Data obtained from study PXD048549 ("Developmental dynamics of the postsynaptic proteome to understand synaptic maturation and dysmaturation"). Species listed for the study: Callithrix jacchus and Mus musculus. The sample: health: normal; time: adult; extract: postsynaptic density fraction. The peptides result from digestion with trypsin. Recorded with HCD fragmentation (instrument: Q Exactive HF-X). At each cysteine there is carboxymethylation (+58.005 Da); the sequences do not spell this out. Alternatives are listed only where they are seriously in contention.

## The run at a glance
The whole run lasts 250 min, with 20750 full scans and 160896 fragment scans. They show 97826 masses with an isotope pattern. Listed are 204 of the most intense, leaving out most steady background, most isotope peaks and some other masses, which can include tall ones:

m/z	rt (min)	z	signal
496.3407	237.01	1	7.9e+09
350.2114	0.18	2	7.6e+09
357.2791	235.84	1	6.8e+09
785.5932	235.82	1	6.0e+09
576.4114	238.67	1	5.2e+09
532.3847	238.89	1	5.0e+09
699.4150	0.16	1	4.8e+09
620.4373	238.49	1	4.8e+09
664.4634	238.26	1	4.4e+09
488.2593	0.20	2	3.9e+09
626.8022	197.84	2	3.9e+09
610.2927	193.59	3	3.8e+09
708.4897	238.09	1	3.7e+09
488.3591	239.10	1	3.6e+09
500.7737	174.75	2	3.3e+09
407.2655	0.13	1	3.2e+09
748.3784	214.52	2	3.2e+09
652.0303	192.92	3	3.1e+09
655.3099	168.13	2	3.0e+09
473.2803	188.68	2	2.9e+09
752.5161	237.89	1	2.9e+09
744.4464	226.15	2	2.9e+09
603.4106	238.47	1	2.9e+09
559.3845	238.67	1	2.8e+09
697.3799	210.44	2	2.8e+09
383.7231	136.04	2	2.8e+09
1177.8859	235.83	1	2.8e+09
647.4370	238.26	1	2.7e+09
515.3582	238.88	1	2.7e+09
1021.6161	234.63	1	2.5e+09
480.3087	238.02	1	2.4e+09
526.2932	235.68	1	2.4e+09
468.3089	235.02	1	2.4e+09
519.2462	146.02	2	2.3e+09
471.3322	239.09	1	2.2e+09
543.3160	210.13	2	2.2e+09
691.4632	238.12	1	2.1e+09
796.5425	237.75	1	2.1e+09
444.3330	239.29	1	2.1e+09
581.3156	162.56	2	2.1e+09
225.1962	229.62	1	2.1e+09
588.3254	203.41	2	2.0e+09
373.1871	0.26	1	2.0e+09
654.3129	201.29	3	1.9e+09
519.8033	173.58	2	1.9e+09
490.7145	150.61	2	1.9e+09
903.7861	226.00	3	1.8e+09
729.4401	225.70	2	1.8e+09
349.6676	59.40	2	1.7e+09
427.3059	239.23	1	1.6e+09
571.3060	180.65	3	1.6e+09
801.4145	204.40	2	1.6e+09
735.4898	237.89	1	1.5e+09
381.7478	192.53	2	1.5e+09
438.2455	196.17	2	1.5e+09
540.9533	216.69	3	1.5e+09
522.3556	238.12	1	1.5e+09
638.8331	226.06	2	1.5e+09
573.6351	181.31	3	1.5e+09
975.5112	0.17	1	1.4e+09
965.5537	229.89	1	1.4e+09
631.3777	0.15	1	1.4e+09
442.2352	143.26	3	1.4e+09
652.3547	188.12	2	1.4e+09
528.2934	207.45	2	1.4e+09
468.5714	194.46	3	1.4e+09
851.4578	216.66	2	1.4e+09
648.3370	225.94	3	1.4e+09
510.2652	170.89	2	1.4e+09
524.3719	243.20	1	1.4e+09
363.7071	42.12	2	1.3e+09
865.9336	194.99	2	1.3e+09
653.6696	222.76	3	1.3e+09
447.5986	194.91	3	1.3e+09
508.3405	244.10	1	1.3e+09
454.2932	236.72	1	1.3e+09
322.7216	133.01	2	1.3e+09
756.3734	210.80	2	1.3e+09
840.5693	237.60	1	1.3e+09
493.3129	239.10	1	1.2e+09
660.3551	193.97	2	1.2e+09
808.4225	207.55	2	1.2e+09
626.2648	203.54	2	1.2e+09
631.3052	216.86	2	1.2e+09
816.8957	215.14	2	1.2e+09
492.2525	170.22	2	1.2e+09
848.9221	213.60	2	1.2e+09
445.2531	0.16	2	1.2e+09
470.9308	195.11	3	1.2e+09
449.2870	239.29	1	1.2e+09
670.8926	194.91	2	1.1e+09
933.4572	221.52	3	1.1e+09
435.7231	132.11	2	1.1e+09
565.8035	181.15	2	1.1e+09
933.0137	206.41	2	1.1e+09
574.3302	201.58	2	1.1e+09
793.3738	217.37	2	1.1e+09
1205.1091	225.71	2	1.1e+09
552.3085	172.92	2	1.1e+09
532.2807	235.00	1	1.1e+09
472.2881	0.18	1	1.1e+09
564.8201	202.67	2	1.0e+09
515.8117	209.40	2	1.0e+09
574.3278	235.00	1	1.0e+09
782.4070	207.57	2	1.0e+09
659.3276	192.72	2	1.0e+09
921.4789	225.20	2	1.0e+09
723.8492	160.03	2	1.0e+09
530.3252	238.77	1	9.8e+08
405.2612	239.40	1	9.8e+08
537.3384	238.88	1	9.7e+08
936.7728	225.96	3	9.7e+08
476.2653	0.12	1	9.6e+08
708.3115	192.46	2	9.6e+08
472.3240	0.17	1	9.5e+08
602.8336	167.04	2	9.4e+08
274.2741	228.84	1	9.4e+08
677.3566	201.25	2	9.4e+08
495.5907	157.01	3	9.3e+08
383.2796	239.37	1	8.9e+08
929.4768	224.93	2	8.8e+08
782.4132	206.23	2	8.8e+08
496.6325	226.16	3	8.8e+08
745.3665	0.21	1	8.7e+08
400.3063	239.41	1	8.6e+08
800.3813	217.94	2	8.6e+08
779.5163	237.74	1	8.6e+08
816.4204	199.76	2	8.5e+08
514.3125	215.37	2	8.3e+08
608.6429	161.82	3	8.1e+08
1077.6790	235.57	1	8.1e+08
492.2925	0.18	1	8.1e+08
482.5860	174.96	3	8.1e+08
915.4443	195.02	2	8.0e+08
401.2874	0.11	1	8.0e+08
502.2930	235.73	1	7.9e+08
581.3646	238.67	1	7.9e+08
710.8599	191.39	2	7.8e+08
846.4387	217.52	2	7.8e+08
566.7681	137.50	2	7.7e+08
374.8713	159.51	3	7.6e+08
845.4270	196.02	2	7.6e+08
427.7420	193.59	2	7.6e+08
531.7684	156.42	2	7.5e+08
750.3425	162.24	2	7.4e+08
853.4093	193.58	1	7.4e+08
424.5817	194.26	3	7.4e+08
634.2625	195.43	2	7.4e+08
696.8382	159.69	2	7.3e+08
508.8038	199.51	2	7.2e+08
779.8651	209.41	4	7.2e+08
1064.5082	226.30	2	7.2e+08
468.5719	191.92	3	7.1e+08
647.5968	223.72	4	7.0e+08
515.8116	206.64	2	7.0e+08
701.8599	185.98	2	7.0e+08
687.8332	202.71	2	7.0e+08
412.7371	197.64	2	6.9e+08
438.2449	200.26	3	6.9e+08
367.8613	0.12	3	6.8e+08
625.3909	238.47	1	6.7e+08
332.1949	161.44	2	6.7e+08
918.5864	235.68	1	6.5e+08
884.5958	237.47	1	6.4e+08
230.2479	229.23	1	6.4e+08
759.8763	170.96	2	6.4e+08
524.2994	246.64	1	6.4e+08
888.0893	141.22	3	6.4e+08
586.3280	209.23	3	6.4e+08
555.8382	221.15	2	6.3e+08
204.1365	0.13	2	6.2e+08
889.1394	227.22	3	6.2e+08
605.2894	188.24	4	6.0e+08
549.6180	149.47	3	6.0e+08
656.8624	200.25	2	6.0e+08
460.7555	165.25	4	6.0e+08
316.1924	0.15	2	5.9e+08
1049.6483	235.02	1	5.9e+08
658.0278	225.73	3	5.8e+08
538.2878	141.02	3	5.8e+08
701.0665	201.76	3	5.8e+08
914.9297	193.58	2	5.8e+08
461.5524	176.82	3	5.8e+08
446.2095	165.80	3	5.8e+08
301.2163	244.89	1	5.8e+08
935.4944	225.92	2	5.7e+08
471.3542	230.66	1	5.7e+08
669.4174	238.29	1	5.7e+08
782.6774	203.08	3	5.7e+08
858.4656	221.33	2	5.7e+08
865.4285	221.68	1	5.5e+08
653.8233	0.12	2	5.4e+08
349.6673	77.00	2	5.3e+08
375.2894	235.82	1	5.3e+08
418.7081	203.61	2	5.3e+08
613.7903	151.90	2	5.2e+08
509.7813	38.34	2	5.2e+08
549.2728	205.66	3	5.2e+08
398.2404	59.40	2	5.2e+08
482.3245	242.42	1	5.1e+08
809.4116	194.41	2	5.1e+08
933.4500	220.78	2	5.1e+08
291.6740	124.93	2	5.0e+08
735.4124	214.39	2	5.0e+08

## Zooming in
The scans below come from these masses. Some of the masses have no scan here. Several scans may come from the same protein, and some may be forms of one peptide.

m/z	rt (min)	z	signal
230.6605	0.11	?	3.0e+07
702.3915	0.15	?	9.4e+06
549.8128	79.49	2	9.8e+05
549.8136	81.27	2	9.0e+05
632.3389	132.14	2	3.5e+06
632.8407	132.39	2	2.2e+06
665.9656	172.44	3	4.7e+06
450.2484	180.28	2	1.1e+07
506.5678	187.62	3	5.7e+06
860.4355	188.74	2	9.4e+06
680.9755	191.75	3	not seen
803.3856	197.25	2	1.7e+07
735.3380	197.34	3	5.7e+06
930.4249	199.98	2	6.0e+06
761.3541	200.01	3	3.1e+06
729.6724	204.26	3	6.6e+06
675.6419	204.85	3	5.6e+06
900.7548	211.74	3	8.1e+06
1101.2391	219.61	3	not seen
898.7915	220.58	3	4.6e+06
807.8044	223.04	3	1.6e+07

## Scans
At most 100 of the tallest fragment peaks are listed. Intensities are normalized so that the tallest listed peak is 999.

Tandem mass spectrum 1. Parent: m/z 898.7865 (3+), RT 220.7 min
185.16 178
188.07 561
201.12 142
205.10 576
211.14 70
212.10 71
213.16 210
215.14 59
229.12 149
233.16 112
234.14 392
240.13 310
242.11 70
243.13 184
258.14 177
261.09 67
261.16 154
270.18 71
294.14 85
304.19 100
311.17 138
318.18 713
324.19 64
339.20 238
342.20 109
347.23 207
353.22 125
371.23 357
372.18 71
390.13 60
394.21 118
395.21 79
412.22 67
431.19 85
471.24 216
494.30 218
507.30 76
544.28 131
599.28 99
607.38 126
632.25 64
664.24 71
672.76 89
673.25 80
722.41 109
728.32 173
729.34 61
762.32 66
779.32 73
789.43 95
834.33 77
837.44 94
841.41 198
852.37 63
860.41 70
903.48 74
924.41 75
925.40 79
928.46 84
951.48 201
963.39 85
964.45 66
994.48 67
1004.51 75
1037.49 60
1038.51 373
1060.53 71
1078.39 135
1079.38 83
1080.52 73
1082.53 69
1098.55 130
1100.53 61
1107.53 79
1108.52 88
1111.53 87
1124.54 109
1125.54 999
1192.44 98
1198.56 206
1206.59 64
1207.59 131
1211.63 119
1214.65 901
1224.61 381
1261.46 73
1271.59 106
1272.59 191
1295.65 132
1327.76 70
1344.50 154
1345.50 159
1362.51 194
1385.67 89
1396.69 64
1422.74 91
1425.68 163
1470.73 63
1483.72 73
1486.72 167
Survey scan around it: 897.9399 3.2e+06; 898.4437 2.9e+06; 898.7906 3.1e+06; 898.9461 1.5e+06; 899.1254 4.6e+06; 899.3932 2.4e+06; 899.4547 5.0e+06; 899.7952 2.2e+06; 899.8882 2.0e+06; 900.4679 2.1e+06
Labelled peaks: 234.14 y2+, 240.13 b2-H2O+, 258.14 b2+, 339.20 internal PLQ, 347.23 y3+, 353.22 b3-H2O+, 371.23 b3+, 372.18 internal EEL, 390.13 internal MEE, 412.22 b7-NH3++, 494.30 y4+, 599.28 internal PLQME, 607.38 y5+, 722.41 y6+, 728.32 internal PLQMEE, 837.44 y7+, 951.48 y8+, 1038.51 y9+, 1098.55 b9+, 1107.53 y10-H2O+, 1108.52 y10-NH3+, 1125.54 y10+, 1206.59 y11-H2O+, 1207.59 y11-NH3+, 1211.63 b10+, 1224.61 y11+, 1295.65 y12+, 1396.69 y13+, 1483.72 y14+
Candidates:
- EKIPLQMEELSTAVSSNDDLFISK (very high, 99%)
Further peaks fit a co-eluting peptide: EVIELPLTNPELFQR/2 at m/z 899.50, with 229.12 b2+, 342.20 b3+, 471.24 b4+, 1004.51 y8+, 1214.65 y10+

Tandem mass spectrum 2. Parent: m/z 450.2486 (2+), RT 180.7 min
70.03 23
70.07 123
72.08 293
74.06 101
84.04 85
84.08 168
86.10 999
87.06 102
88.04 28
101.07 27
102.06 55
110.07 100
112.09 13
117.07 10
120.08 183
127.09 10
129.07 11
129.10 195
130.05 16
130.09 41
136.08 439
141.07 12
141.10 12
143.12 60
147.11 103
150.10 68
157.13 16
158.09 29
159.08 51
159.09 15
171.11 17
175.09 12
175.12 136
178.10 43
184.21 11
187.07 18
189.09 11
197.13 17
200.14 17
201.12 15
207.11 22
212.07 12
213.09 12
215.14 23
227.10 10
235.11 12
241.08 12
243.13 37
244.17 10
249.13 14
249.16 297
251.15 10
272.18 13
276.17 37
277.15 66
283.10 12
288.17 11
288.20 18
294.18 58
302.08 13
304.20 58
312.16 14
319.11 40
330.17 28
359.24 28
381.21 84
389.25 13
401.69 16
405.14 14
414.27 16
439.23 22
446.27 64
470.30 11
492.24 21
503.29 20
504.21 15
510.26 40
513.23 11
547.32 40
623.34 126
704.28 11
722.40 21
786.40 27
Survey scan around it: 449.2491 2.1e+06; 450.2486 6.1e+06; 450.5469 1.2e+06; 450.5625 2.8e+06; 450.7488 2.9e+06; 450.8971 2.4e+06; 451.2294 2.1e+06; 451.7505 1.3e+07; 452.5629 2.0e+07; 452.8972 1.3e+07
Labelled peaks: 84.04 immonium E-H2O, 84.08 immonium K-NH3, 86.10 immonium L/I, 102.06 immonium E, 120.08 immonium F, 129.10 y1-H2O+, 130.09 y1-NH3+, 136.08 immonium Y, 147.11 y1+, 207.11 internal SF-CO, 215.14 internal LE-CO, 235.11 internal SF, 243.13 internal LE, 249.16 a2+, 276.17 y2-H2O+, 277.15 b2+, 294.18 y2+, 312.16 internal LES-H2O, 330.17 internal LES, 381.21 y3+, 492.24 y4-H2O+, 510.26 y4+, 623.34 y5+, 786.40 y6+
Candidates:
- LYLESFK (very high, 99%)

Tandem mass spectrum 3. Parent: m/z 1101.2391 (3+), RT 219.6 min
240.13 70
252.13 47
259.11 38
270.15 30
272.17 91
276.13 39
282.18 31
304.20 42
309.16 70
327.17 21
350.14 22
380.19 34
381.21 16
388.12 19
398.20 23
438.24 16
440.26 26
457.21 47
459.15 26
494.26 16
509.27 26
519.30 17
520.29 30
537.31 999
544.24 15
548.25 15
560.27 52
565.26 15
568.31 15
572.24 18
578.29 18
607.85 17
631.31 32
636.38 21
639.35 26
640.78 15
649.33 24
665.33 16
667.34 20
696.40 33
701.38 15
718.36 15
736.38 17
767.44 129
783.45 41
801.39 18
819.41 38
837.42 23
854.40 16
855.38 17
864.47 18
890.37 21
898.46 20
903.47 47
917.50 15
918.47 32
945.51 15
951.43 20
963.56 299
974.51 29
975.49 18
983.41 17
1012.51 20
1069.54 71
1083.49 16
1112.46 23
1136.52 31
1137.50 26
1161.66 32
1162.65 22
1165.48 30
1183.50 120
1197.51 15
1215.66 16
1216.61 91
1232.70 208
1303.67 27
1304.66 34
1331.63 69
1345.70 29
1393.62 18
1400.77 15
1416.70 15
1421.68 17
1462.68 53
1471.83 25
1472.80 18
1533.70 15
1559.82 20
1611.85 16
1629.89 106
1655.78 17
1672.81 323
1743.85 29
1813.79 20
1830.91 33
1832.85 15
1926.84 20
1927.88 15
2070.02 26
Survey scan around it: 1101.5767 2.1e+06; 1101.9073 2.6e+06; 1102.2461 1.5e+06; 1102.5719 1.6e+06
Labelled peaks: 240.13 internal PAA, 252.13 internal PTA-H2O, 270.15 internal PTA, 272.17 y2+, 282.18 internal APL, 327.17 internal SAAP, 398.20 internal PAASA, 438.24 internal PTAPA, 440.26 y4+, 457.21 internal PLMD, 509.27 internal PTAPAA, 520.29 y5-NH3+, 537.31 y5+, 607.85 b14-H2O++, 636.38 y6+, 696.40 b8+, 767.44 b9+, 783.45 y7+, 898.46 y8+, 963.56 b11+, 1012.51 y9+, 1069.54 y10+, 1161.66 b13+, 1215.66 b14-NH3+, 1216.61 y11+, 1232.70 b14+, 1303.67 y26++, 1331.63 y12+, 1400.77 b16+, 1462.68 y13+, 1471.83 b17+, 1629.89 b19+, 1655.78 y15-NH3+, 1672.81 y15+, 1743.85 y16+, 1830.91 y17+, 2070.02 y20+
Candidates:
- KPAAGLSAAPVPTAPAASAPLMDFGNDFVPPAPR (very high, 99%)

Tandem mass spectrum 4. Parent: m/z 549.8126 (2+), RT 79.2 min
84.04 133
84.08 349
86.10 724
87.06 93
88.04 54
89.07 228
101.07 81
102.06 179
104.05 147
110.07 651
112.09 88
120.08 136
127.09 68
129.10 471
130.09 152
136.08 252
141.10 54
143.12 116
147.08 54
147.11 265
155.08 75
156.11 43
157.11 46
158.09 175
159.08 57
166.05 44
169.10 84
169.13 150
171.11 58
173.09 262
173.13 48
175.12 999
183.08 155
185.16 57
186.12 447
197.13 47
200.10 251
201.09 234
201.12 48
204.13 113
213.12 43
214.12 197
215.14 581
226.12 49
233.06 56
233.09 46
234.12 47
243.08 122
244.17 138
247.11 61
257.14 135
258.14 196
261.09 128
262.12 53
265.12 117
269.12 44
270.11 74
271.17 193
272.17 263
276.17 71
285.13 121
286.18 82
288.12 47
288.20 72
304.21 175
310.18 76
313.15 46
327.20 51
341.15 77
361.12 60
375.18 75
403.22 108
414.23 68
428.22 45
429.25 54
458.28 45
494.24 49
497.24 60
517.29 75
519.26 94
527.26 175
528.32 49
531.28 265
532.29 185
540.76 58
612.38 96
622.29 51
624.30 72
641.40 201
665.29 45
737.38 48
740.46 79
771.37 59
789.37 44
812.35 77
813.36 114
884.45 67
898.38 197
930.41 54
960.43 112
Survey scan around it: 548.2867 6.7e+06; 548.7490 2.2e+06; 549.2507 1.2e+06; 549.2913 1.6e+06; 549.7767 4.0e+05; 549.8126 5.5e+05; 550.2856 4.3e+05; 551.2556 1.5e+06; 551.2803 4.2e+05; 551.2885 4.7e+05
Labelled peaks: 84.04 immonium E-H2O, 84.08 immonium K-NH3, 86.10 immonium L/I, 87.06 immonium N, 102.06 immonium E, 129.10 y1-H2O+, 130.09 y1-NH3+, 147.11 y1+, 173.09 a2+, 183.08 b2-H2O+, 201.09 b2+, 244.17 y2+, 270.11 b3-H2O+, 288.12 b3+, 341.15 b4-H2O+, 429.25 y4+, 528.32 y5+, 641.40 y6+, 740.46 y7+
Candidates:
- AESAVIVANPK (very high, 99%)

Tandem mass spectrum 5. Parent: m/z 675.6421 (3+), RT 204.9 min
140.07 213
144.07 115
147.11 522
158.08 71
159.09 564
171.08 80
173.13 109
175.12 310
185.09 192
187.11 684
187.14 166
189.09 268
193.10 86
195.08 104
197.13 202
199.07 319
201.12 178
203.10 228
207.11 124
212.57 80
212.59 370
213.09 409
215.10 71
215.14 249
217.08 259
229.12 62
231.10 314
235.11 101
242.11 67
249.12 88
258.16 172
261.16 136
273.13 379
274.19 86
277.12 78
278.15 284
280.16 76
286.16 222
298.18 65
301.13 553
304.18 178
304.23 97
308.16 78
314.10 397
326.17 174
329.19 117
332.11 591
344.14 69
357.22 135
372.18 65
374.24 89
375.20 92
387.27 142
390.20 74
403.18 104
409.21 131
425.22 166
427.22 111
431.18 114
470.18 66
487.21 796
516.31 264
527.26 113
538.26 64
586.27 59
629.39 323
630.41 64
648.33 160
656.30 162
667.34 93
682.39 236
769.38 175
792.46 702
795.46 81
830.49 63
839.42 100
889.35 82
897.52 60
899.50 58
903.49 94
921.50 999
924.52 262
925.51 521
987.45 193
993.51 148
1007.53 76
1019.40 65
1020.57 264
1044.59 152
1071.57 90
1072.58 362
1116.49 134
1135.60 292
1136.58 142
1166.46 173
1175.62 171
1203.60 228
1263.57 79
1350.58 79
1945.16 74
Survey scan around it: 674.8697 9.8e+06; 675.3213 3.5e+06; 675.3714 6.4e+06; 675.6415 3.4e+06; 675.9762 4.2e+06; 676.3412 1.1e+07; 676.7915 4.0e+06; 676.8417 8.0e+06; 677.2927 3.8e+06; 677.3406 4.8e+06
Labelled peaks: 147.11 y1+, 203.10 a2+, 213.09 b2-H2O+, 231.10 b2+, 261.16 y2+, 326.17 b3-H2O+, 372.18 y3-H2O+, 390.20 y3+, 427.22 b4-H2O+, 527.26 y4+, 656.30 y5+, 769.38 y6+, 987.45 y8+, 1116.49 y9+, 1263.57 y10+, 1350.58 y11+
Candidates:
- ETLTETSFESMIEHENK (high, 90%)

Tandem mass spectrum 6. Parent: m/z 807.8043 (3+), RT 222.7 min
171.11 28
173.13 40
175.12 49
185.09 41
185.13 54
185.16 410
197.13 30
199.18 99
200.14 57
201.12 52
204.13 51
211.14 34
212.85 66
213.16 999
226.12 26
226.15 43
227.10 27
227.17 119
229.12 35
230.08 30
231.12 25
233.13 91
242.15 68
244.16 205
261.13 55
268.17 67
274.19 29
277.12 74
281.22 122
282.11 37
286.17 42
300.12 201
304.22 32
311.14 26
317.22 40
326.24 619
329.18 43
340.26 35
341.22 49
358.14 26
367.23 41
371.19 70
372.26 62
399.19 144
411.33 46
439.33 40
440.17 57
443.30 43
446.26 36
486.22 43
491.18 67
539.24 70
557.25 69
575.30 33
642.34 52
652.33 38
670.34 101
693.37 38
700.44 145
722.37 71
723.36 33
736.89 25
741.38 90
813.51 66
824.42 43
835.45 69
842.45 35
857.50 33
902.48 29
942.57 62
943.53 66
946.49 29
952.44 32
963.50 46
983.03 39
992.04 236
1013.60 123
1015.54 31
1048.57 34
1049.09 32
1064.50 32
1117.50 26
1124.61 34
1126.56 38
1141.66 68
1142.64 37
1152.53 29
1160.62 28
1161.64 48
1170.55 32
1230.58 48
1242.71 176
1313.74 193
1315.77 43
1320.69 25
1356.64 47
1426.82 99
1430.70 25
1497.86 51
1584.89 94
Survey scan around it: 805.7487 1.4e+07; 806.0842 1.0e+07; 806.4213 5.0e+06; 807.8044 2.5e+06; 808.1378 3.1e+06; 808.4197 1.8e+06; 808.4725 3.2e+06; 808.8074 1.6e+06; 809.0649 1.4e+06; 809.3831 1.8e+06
Labelled peaks: 171.11 internal IG, 173.13 internal SI-CO, 185.09 internal PS, 185.13 internal AL, 185.16 a2+, 199.18 internal LL-CO, 200.14 internal AK, 201.12 internal SI, 211.14 internal LP, 213.16 b2+, 226.15 y2-H2O+, 227.17 internal LL, 244.16 y2+, 268.17 internal LAT-H2O, 282.11 internal PSD-H2O, 286.17 internal LAT, 300.12 internal PSD, 326.24 b3+, 329.18 internal GSIA, 340.26 internal LLL, 371.19 internal AEIG, 372.26 y3+, 399.19 internal PSDV, 411.33 a4+, 439.33 b4+, 443.30 y4+, 486.22 internal PSDVS, 557.25 internal PSDVSA, 700.44 y7+, 813.51 y8+, 942.57 y9+, 943.53 y19++, 983.03 y20-H2O++, 992.04 y20++, 1013.60 y10+, 1048.57 y21++, 1141.66 y11+, 1242.71 y12+, 1313.74 y13+, 1426.82 y14+, 1497.86 y15+, 1584.89 y16+
Candidates:
- VLLLPSDVSALATQAEIGSIAKPK (very high, 99%)

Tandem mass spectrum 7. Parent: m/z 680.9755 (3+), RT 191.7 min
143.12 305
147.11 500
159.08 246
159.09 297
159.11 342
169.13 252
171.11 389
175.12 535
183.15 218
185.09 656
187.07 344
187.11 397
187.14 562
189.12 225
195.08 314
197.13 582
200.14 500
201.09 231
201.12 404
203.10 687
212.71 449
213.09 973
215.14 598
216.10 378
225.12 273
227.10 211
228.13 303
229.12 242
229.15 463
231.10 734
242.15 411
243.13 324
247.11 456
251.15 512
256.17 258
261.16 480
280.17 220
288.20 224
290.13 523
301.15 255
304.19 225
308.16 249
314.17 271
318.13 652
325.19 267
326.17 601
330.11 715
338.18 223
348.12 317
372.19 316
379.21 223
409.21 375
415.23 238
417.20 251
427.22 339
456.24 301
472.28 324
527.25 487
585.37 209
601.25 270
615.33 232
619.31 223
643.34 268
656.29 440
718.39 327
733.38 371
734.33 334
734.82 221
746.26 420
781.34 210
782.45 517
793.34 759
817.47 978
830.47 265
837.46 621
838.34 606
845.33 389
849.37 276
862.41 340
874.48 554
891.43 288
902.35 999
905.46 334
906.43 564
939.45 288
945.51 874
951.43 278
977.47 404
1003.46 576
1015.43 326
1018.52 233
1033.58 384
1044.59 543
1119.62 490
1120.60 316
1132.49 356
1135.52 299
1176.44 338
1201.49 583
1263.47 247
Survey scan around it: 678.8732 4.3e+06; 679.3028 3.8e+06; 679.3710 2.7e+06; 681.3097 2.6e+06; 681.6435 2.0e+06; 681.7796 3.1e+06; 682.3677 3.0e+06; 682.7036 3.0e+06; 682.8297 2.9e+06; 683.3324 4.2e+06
Compared with scan 5, the neutral mass is about 16.00 Da heavier. Recurring here: scan 5's b2+, y1+, y2+, y4+ and y5+. Shifted by that mass: that scan's y8+ to 1003.46, y9+ to 1132.49.
Labelled peaks: 147.11 y1+, 203.10 a2+, 213.09 b2-H2O+, 231.10 b2+, 261.16 y2+, 326.17 b3-H2O+, 372.19 y3-H2O+, 427.22 b4-H2O+, 527.25 y4+, 656.29 y5+, 849.37 y14++, 939.45 y8-CH4SO+, 1003.46 y8+, 1132.49 y9+
Candidates:
- ETLTETSFESM[+15.9949]IEHENK (very high, 99%)

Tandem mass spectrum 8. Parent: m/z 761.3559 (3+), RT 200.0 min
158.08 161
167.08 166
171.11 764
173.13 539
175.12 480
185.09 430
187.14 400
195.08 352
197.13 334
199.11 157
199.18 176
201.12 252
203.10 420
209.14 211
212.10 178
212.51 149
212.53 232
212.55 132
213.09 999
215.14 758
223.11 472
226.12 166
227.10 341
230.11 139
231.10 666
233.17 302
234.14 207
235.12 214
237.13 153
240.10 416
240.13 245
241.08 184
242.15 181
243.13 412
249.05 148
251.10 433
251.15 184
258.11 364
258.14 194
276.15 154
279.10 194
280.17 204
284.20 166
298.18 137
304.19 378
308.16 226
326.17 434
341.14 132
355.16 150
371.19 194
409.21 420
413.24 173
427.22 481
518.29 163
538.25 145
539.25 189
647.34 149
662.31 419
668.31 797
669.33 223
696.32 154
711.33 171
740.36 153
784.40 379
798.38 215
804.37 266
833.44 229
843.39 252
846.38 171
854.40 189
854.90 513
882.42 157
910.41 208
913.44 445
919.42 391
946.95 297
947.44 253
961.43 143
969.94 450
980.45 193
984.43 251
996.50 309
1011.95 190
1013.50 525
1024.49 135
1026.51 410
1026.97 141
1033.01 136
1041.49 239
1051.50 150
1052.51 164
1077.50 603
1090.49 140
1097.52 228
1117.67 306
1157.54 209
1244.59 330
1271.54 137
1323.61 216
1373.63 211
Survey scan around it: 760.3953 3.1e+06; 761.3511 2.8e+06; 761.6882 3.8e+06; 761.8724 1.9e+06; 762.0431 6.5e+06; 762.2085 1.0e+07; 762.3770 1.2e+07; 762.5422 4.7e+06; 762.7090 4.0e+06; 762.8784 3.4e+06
Compared with scan 5, the neutral mass is about 257.14 Da heavier. Shared peaks include that scan's b2+. Moved by the same mass: that scan's y2+ to 518.29 (y4+ here), y3+ to 647.34 (y5+ here), y4+ to 784.40 (y6+ here), y5+ to 913.44 (y7+ here), y6+ to 1026.51 (y8+ here).
Labelled peaks: 203.10 a2+, 213.09 b2-H2O+, 231.10 b2+, 258.14 y2-H2O+, 276.15 y2+, 326.17 b3-H2O+, 427.22 b4-H2O+, 518.29 y4+, 647.34 y5+, 784.40 y6+, 804.37 y13++, 846.38 y14-NH3++, 854.90 y14++, 910.41 y15-H2O++, 913.44 y7+, 919.42 y15++, 961.43 y16-NH3++, 969.94 y16++, 1026.51 y8+, 1157.54 y9+, 1244.59 y10+, 1373.63 y11+
Candidates:
- ETLTETSFESMIEHENKEK (very high, 99%)

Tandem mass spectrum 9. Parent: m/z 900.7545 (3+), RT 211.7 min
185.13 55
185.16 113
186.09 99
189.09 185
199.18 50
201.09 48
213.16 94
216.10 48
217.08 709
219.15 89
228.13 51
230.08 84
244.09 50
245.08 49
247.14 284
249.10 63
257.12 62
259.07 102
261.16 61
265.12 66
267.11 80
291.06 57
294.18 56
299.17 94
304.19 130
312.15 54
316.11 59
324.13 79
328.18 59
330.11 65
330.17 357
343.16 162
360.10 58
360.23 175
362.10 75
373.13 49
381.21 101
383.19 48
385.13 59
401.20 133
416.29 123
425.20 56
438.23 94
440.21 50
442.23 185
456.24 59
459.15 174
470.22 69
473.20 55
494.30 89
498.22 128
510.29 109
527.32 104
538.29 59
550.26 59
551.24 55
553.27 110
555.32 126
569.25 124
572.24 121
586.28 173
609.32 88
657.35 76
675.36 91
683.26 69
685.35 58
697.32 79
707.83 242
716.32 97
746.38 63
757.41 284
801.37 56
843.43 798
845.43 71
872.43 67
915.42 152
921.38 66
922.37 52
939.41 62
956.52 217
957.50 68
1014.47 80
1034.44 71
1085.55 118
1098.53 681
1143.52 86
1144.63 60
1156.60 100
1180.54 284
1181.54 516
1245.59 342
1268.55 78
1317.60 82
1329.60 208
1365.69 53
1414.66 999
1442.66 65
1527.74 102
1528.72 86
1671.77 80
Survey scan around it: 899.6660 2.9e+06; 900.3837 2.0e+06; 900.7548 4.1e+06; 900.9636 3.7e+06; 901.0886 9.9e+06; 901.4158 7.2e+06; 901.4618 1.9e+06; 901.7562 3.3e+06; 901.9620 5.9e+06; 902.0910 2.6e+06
Labelled peaks: 189.09 a2+, 216.10 internal AGS, 217.08 b2+, 257.12 internal ANA, 294.18 y2+, 299.17 internal IAN, 312.15 b3-H2O+, 316.11 internal DEA, 330.11 internal PCA, 330.17 b3+, 362.10 internal CAE, 373.13 internal QDE, 381.21 y3+, 383.19 b4-H2O+, 401.20 b4+, 459.15 internal PCAE, 494.30 y4+, 498.22 b5-NH3+, 550.26 internal PHDLS, 569.25 b6-NH3+, 572.24 internal PCAEL, 586.28 b6+, 609.32 y5+, 697.32 b7-NH3+, 707.83 y12++, 746.38 y6+, 843.43 y7+, 956.52 y8+, 1085.55 y9+, 1156.60 y10+, 1414.66 y12+, 1527.74 y13+
Candidates:
- SEIANAQDEAGSLPCAELPHDLSFK (very high, 99%)

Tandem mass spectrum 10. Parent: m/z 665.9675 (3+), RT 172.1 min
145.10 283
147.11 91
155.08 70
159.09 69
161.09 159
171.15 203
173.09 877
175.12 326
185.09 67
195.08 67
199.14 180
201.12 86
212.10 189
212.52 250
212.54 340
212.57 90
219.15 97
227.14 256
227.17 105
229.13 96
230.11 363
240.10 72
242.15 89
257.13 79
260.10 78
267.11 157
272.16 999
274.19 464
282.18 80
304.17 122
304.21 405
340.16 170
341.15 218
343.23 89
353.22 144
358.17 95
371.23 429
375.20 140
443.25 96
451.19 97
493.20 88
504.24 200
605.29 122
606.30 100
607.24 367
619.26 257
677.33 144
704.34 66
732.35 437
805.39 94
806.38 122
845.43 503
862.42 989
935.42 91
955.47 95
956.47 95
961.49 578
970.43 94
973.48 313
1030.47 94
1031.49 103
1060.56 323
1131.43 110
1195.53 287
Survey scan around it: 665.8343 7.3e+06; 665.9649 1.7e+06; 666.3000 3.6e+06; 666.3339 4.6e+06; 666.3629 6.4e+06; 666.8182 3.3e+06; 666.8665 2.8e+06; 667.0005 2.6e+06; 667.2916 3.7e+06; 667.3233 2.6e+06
Labelled peaks: 175.12 y1+, 229.13 y4-H2O++, 267.11 b2+, 493.20 b4+, 606.30 y5+, 607.24 b5+, 677.33 y6+, 806.38 y7+, 935.42 y8+, 1195.53 y10+
Candidates:
- HEPENPPPYEEAMNVSR (high, 90%)

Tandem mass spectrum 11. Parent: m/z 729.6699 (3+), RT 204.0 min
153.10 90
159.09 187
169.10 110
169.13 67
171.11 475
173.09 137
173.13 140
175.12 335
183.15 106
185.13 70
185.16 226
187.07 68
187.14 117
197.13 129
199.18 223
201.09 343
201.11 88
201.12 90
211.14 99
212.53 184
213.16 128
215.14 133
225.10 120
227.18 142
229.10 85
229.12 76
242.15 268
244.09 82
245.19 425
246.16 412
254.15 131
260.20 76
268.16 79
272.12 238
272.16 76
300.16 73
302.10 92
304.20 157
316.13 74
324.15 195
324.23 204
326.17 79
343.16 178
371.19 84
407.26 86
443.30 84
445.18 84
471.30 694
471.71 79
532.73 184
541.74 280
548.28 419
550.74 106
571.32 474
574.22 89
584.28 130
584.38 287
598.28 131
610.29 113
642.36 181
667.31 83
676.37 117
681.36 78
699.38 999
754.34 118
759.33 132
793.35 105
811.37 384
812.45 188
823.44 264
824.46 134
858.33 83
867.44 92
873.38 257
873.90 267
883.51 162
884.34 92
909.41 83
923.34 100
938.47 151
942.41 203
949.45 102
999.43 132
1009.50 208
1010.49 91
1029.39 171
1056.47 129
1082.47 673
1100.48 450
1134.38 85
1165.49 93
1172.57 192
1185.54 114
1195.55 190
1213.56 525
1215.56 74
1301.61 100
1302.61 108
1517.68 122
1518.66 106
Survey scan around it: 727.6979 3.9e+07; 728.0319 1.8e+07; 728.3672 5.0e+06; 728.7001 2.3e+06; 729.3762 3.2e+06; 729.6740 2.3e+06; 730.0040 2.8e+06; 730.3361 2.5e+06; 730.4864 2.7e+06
Labelled peaks: 153.10 b2-H2O+, 171.11 b2+, 175.12 y1+, 242.15 b3+, 371.19 b4+, 548.28 y4+, 676.37 y5+, 759.33 y12++, 811.37 b15-H2O++, 823.44 y6+, 873.38 y14++, 938.47 y7+, 1009.50 y8+, 1172.57 y9+, 1301.61 y10+, 1302.61 y10+ 13C, 1517.68 y12+
Candidates:
- VAAEAPMSEEYADFKPFER (high, 90%)

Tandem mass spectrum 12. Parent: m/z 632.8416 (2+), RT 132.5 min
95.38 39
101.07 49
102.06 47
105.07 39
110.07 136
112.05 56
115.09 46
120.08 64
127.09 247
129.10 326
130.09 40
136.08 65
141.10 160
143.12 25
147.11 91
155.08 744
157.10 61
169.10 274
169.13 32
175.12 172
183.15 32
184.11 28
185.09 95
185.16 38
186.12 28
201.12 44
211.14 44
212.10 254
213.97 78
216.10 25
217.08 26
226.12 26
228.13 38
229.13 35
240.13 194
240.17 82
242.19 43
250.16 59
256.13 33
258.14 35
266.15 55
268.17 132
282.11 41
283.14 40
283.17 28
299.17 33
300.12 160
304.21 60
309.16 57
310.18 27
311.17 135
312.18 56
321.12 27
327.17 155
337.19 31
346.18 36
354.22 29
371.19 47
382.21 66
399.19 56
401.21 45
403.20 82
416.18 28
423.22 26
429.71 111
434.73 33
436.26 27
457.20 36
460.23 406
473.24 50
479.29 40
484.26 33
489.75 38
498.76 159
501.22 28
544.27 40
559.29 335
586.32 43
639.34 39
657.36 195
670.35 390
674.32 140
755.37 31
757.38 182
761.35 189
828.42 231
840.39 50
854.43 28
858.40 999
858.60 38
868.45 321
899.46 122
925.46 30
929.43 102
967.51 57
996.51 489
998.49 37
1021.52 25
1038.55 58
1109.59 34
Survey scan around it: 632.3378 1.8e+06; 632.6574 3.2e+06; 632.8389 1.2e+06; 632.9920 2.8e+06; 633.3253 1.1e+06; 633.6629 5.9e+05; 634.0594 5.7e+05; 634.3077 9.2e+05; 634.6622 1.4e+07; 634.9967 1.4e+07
Labelled peaks: 102.06 immonium E, 127.09 a2+, 155.08 b2+, 175.12 y1+, 240.13 internal PAA, 240.17 a3+, 250.16 b3-H2O+, 256.13 internal ASP, 268.17 b3+, 327.17 y6-NH3++, 399.19 internal ATPE, 401.21 y3+, 436.26 b5+, 489.75 y10-H2O++, 498.76 y10++, 670.35 y6+, 757.38 y7+, 828.42 y8+, 899.46 y9+, 996.51 y10+, 1109.59 y11+
Candidates:
- GPLPAASPATPER via the M+1 peak (very high, 99%)

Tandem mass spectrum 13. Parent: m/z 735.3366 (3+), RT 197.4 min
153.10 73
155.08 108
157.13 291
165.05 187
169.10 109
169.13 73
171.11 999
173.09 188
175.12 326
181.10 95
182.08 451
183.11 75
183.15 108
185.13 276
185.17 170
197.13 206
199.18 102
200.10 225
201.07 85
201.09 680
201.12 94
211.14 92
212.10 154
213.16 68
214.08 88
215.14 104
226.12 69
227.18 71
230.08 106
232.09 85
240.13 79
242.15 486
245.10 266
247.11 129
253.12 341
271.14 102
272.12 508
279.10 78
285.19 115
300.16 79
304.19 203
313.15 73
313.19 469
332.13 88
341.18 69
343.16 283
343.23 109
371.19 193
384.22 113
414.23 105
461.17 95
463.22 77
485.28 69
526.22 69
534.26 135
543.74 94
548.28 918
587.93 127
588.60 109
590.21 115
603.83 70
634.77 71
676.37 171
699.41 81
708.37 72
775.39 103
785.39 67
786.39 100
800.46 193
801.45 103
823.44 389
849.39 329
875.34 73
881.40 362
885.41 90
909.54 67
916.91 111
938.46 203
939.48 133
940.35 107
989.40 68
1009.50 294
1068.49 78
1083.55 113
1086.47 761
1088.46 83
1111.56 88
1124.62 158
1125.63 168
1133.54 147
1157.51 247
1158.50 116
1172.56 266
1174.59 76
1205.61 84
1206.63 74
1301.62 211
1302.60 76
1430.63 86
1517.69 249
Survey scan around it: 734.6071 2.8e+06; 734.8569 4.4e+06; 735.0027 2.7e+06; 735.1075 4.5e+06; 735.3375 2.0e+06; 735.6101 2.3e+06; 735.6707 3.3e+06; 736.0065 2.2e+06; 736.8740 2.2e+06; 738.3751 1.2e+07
Labelled peaks: 153.10 b2-H2O+, 171.11 b2+, 175.12 y1+, 226.12 y3++, 242.15 b3+, 272.12 internal AAE, 332.13 internal PM[+15.9949]S, 343.16 internal AAEA, 371.19 b4+, 461.17 internal PM[+15.9949]SE, 548.28 y4+, 590.21 internal PM[+15.9949]SEE, 676.37 y5+, 823.44 y6+, 849.39 y14-CH4SO++, 881.40 y14++, 916.91 y15++, 938.46 y7+, 1009.50 y8+, 1172.56 y9+, 1301.62 y10+, 1517.69 y12+
Candidates:
- VAAEAPM[+15.9949]SEEYADFKPFER via the M+1 peak (very high, 99%)

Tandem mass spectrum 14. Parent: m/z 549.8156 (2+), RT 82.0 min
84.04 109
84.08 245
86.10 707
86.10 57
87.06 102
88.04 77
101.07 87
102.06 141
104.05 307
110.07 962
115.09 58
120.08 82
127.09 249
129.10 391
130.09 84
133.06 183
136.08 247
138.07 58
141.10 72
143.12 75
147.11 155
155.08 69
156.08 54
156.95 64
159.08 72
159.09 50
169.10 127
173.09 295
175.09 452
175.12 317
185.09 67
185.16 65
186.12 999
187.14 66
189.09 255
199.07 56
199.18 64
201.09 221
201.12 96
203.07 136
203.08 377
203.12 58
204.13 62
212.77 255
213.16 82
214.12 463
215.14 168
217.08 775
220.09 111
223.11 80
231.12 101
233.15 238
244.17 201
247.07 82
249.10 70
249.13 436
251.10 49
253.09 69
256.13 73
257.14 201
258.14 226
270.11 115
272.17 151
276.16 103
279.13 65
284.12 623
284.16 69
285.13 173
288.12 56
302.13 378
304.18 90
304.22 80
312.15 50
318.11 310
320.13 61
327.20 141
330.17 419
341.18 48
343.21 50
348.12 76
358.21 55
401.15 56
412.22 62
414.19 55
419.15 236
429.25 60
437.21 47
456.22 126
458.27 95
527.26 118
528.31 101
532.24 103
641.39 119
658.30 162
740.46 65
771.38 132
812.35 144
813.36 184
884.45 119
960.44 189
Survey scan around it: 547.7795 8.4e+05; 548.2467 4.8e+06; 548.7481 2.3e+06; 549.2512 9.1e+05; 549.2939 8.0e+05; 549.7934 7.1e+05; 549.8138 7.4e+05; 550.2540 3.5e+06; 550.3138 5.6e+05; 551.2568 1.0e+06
The same precursor as scan 4, but 3 min later. Recurring here: that scan's b2+, b3+, y1+, y2+, y4+, y5+, y6+ and y7+.
Labelled peaks: 84.04 immonium E-H2O, 84.08 immonium K-NH3, 86.10 immonium L/I, 87.06 immonium N, 102.06 immonium E, 129.10 y1-H2O+, 130.09 y1-NH3+, 147.11 y1+, 173.09 a2+, 201.09 b2+, 244.17 y2+, 270.11 b3-H2O+, 288.12 b3+, 341.18 y3-NH3+, 358.21 y3+, 412.22 y4-NH3+, 429.25 y4+, 528.31 y5+, 641.39 y6+, 740.46 y7+
Candidates:
- AESAVIVANPK (high, 90%)
Further peaks fit a co-eluting peptide: NVILMAHDGK/2 at m/z 549.29, with 204.13 y2+, 214.12 b2+, 327.20 b3+, 456.22 y4+, 527.26 y5+, 658.30 y6+, 771.38 y7+

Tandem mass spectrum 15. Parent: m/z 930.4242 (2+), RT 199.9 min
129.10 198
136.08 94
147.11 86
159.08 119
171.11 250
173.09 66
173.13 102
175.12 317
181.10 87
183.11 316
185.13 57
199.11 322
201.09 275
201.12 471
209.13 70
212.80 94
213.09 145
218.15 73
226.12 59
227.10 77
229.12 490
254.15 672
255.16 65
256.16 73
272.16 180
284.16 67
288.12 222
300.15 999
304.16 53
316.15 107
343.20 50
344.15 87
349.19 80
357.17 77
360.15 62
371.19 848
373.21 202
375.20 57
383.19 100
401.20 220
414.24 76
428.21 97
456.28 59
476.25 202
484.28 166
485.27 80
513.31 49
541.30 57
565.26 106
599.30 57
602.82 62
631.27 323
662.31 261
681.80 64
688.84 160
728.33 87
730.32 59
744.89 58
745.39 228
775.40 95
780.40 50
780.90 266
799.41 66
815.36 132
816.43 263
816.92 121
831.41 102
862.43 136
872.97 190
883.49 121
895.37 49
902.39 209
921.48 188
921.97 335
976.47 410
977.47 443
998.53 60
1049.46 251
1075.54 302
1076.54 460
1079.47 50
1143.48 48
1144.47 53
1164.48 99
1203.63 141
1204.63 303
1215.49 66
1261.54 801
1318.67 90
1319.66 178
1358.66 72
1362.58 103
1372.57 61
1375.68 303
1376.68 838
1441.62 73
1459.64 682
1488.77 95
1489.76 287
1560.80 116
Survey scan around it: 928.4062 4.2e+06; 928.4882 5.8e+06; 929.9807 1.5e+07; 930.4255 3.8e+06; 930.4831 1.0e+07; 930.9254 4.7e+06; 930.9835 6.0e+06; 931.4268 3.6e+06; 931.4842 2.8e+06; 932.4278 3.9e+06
Labelled peaks: 129.10 y1-H2O+, 136.08 immonium Y, 147.11 y1+, 173.13 a2+, 183.11 b2-H2O+, 201.12 b2+, 218.15 y2+, 254.15 b3-H2O+, 272.16 b3+, 288.12 internal SAE, 349.19 y3+, 360.15 internal PDF, 373.21 a4+, 383.19 b4-H2O+, 401.20 b4+, 565.26 y5+, 599.30 b6+, 631.27 y11++, 681.80 y12++, 728.33 y6+, 730.32 y13++, 815.36 y7+, 902.39 y8+, 1049.46 y9+, 1164.48 y10+, 1261.54 y11+, 1362.58 y12+, 1441.62 y13-H2O+, 1459.64 y13+
Candidates:
- LSAEPTPDFSSYSEMAK (very high, 99%)

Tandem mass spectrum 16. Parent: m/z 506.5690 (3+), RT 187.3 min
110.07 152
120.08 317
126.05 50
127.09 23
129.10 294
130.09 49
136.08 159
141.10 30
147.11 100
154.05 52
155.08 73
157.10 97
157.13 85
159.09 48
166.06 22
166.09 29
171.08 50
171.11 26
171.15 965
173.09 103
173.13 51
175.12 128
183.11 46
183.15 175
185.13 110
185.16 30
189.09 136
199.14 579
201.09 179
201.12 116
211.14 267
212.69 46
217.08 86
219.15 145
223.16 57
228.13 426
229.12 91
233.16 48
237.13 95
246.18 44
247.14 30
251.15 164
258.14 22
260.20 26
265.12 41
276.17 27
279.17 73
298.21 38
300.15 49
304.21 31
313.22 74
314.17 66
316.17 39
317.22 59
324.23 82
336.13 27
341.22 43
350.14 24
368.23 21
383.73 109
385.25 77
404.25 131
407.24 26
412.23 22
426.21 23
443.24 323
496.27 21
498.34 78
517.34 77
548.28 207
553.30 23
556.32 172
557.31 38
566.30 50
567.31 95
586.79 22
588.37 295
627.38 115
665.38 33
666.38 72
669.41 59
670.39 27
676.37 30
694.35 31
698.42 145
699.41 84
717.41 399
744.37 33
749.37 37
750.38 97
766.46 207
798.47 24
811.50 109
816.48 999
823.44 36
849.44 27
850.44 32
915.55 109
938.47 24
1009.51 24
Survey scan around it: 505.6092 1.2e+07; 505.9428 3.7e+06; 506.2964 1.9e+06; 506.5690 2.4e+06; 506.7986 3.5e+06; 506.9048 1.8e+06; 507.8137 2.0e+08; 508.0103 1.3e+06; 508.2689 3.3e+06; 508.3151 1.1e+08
Compared with scan 11, this peptide measures about 669.30 Da lighter. Recurring here: that scan's y1+, y4+, y5+, y6+, y7+ and y8+.
Labelled peaks: 120.08 immonium F, 136.08 immonium Y, 175.12 y1+, 189.09 a2+, 217.08 b2+, 412.23 y6++, 548.28 y4+, 586.79 y9++, 676.37 y5+, 823.44 y6+, 938.47 y7+, 1009.51 y8+
Candidates:
- SEEYADFKPFER (high, 90%)

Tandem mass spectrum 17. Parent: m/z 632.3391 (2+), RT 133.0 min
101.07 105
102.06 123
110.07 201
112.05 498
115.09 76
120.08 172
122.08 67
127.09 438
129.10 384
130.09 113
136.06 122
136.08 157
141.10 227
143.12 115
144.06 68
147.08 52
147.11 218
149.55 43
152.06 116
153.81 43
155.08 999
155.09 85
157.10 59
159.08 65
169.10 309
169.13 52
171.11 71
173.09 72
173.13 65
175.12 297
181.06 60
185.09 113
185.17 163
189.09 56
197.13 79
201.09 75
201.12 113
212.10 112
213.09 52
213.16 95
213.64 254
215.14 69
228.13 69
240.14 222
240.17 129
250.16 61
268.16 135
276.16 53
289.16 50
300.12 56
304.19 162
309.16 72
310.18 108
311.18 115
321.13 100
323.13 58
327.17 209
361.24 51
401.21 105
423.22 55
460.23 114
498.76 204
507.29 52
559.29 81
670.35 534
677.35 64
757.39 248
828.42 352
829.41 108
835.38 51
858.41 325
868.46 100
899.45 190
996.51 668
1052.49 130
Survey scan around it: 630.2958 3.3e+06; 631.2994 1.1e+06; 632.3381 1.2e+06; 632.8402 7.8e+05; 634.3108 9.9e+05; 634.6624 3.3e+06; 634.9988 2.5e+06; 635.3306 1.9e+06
Labelled peaks: 102.06 immonium E, 127.09 a2+, 155.08 b2+, 175.12 y1+, 240.14 internal PAA, 240.17 a3+, 250.16 b3-H2O+, 268.16 b3+, 327.17 y6-NH3++, 401.21 y3+, 498.76 y10++, 507.29 b6+, 670.35 y6+, 757.39 y7+, 828.42 y8+, 899.45 y9+, 996.51 y10+
Candidates:
- GPLPAASPATPER (very high, 99%)

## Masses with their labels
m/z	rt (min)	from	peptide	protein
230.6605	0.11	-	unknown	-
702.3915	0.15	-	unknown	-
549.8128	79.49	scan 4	AESAVIVANPK	RTN4
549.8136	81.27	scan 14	AESAVIVANPK	RTN4
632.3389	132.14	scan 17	GPLPAASPATPER	RTN4
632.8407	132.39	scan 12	GPLPAASPATPER via the M+1 peak	RTN4
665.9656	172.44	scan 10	HEPENPPPYEEAMNVSR	RTN4
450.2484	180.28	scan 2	LYLESFK	RTN4
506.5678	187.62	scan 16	SEEYADFKPFER	RTN4
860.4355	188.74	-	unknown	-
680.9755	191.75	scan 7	ETLTETSFESM[+15.9949]IEHENK	RTN4
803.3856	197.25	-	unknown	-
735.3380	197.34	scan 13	VAAEAPM[+15.9949]SEEYADFKPFER via the M+1 peak	RTN4
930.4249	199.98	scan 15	LSAEPTPDFSSYSEMAK	RTN4
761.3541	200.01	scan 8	ETLTETSFESMIEHENKEK	RTN4
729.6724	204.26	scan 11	VAAEAPMSEEYADFKPFER	RTN4
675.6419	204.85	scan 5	ETLTETSFESMIEHENK	RTN4
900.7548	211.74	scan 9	SEIANAQDEAGSLPCAELPHDLSFK	RTN4
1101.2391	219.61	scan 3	KPAAGLSAAPVPTAPAASAPLMDFGNDFVPPAPR	RTN4
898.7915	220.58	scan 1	EKIPLQMEELSTAVSSNDDLFISK	RTN4
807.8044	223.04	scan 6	VLLLPSDVSALATQAEIGSIAKPK	RTN4

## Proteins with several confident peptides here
- Scans 1, 2, 3, 4, 5, 6, 7, 8, 9, 10, 11, 12, 13, 14, 15, 16 and 17: 13 peptides of Reticulon (RTN4, F7ICF0). These scans cover residues 58-104, 311-321, 376-394, 653-669, 709-725, 771-789, 800-806, 828-851, 900-924 and 950-973 of its 1194 residues.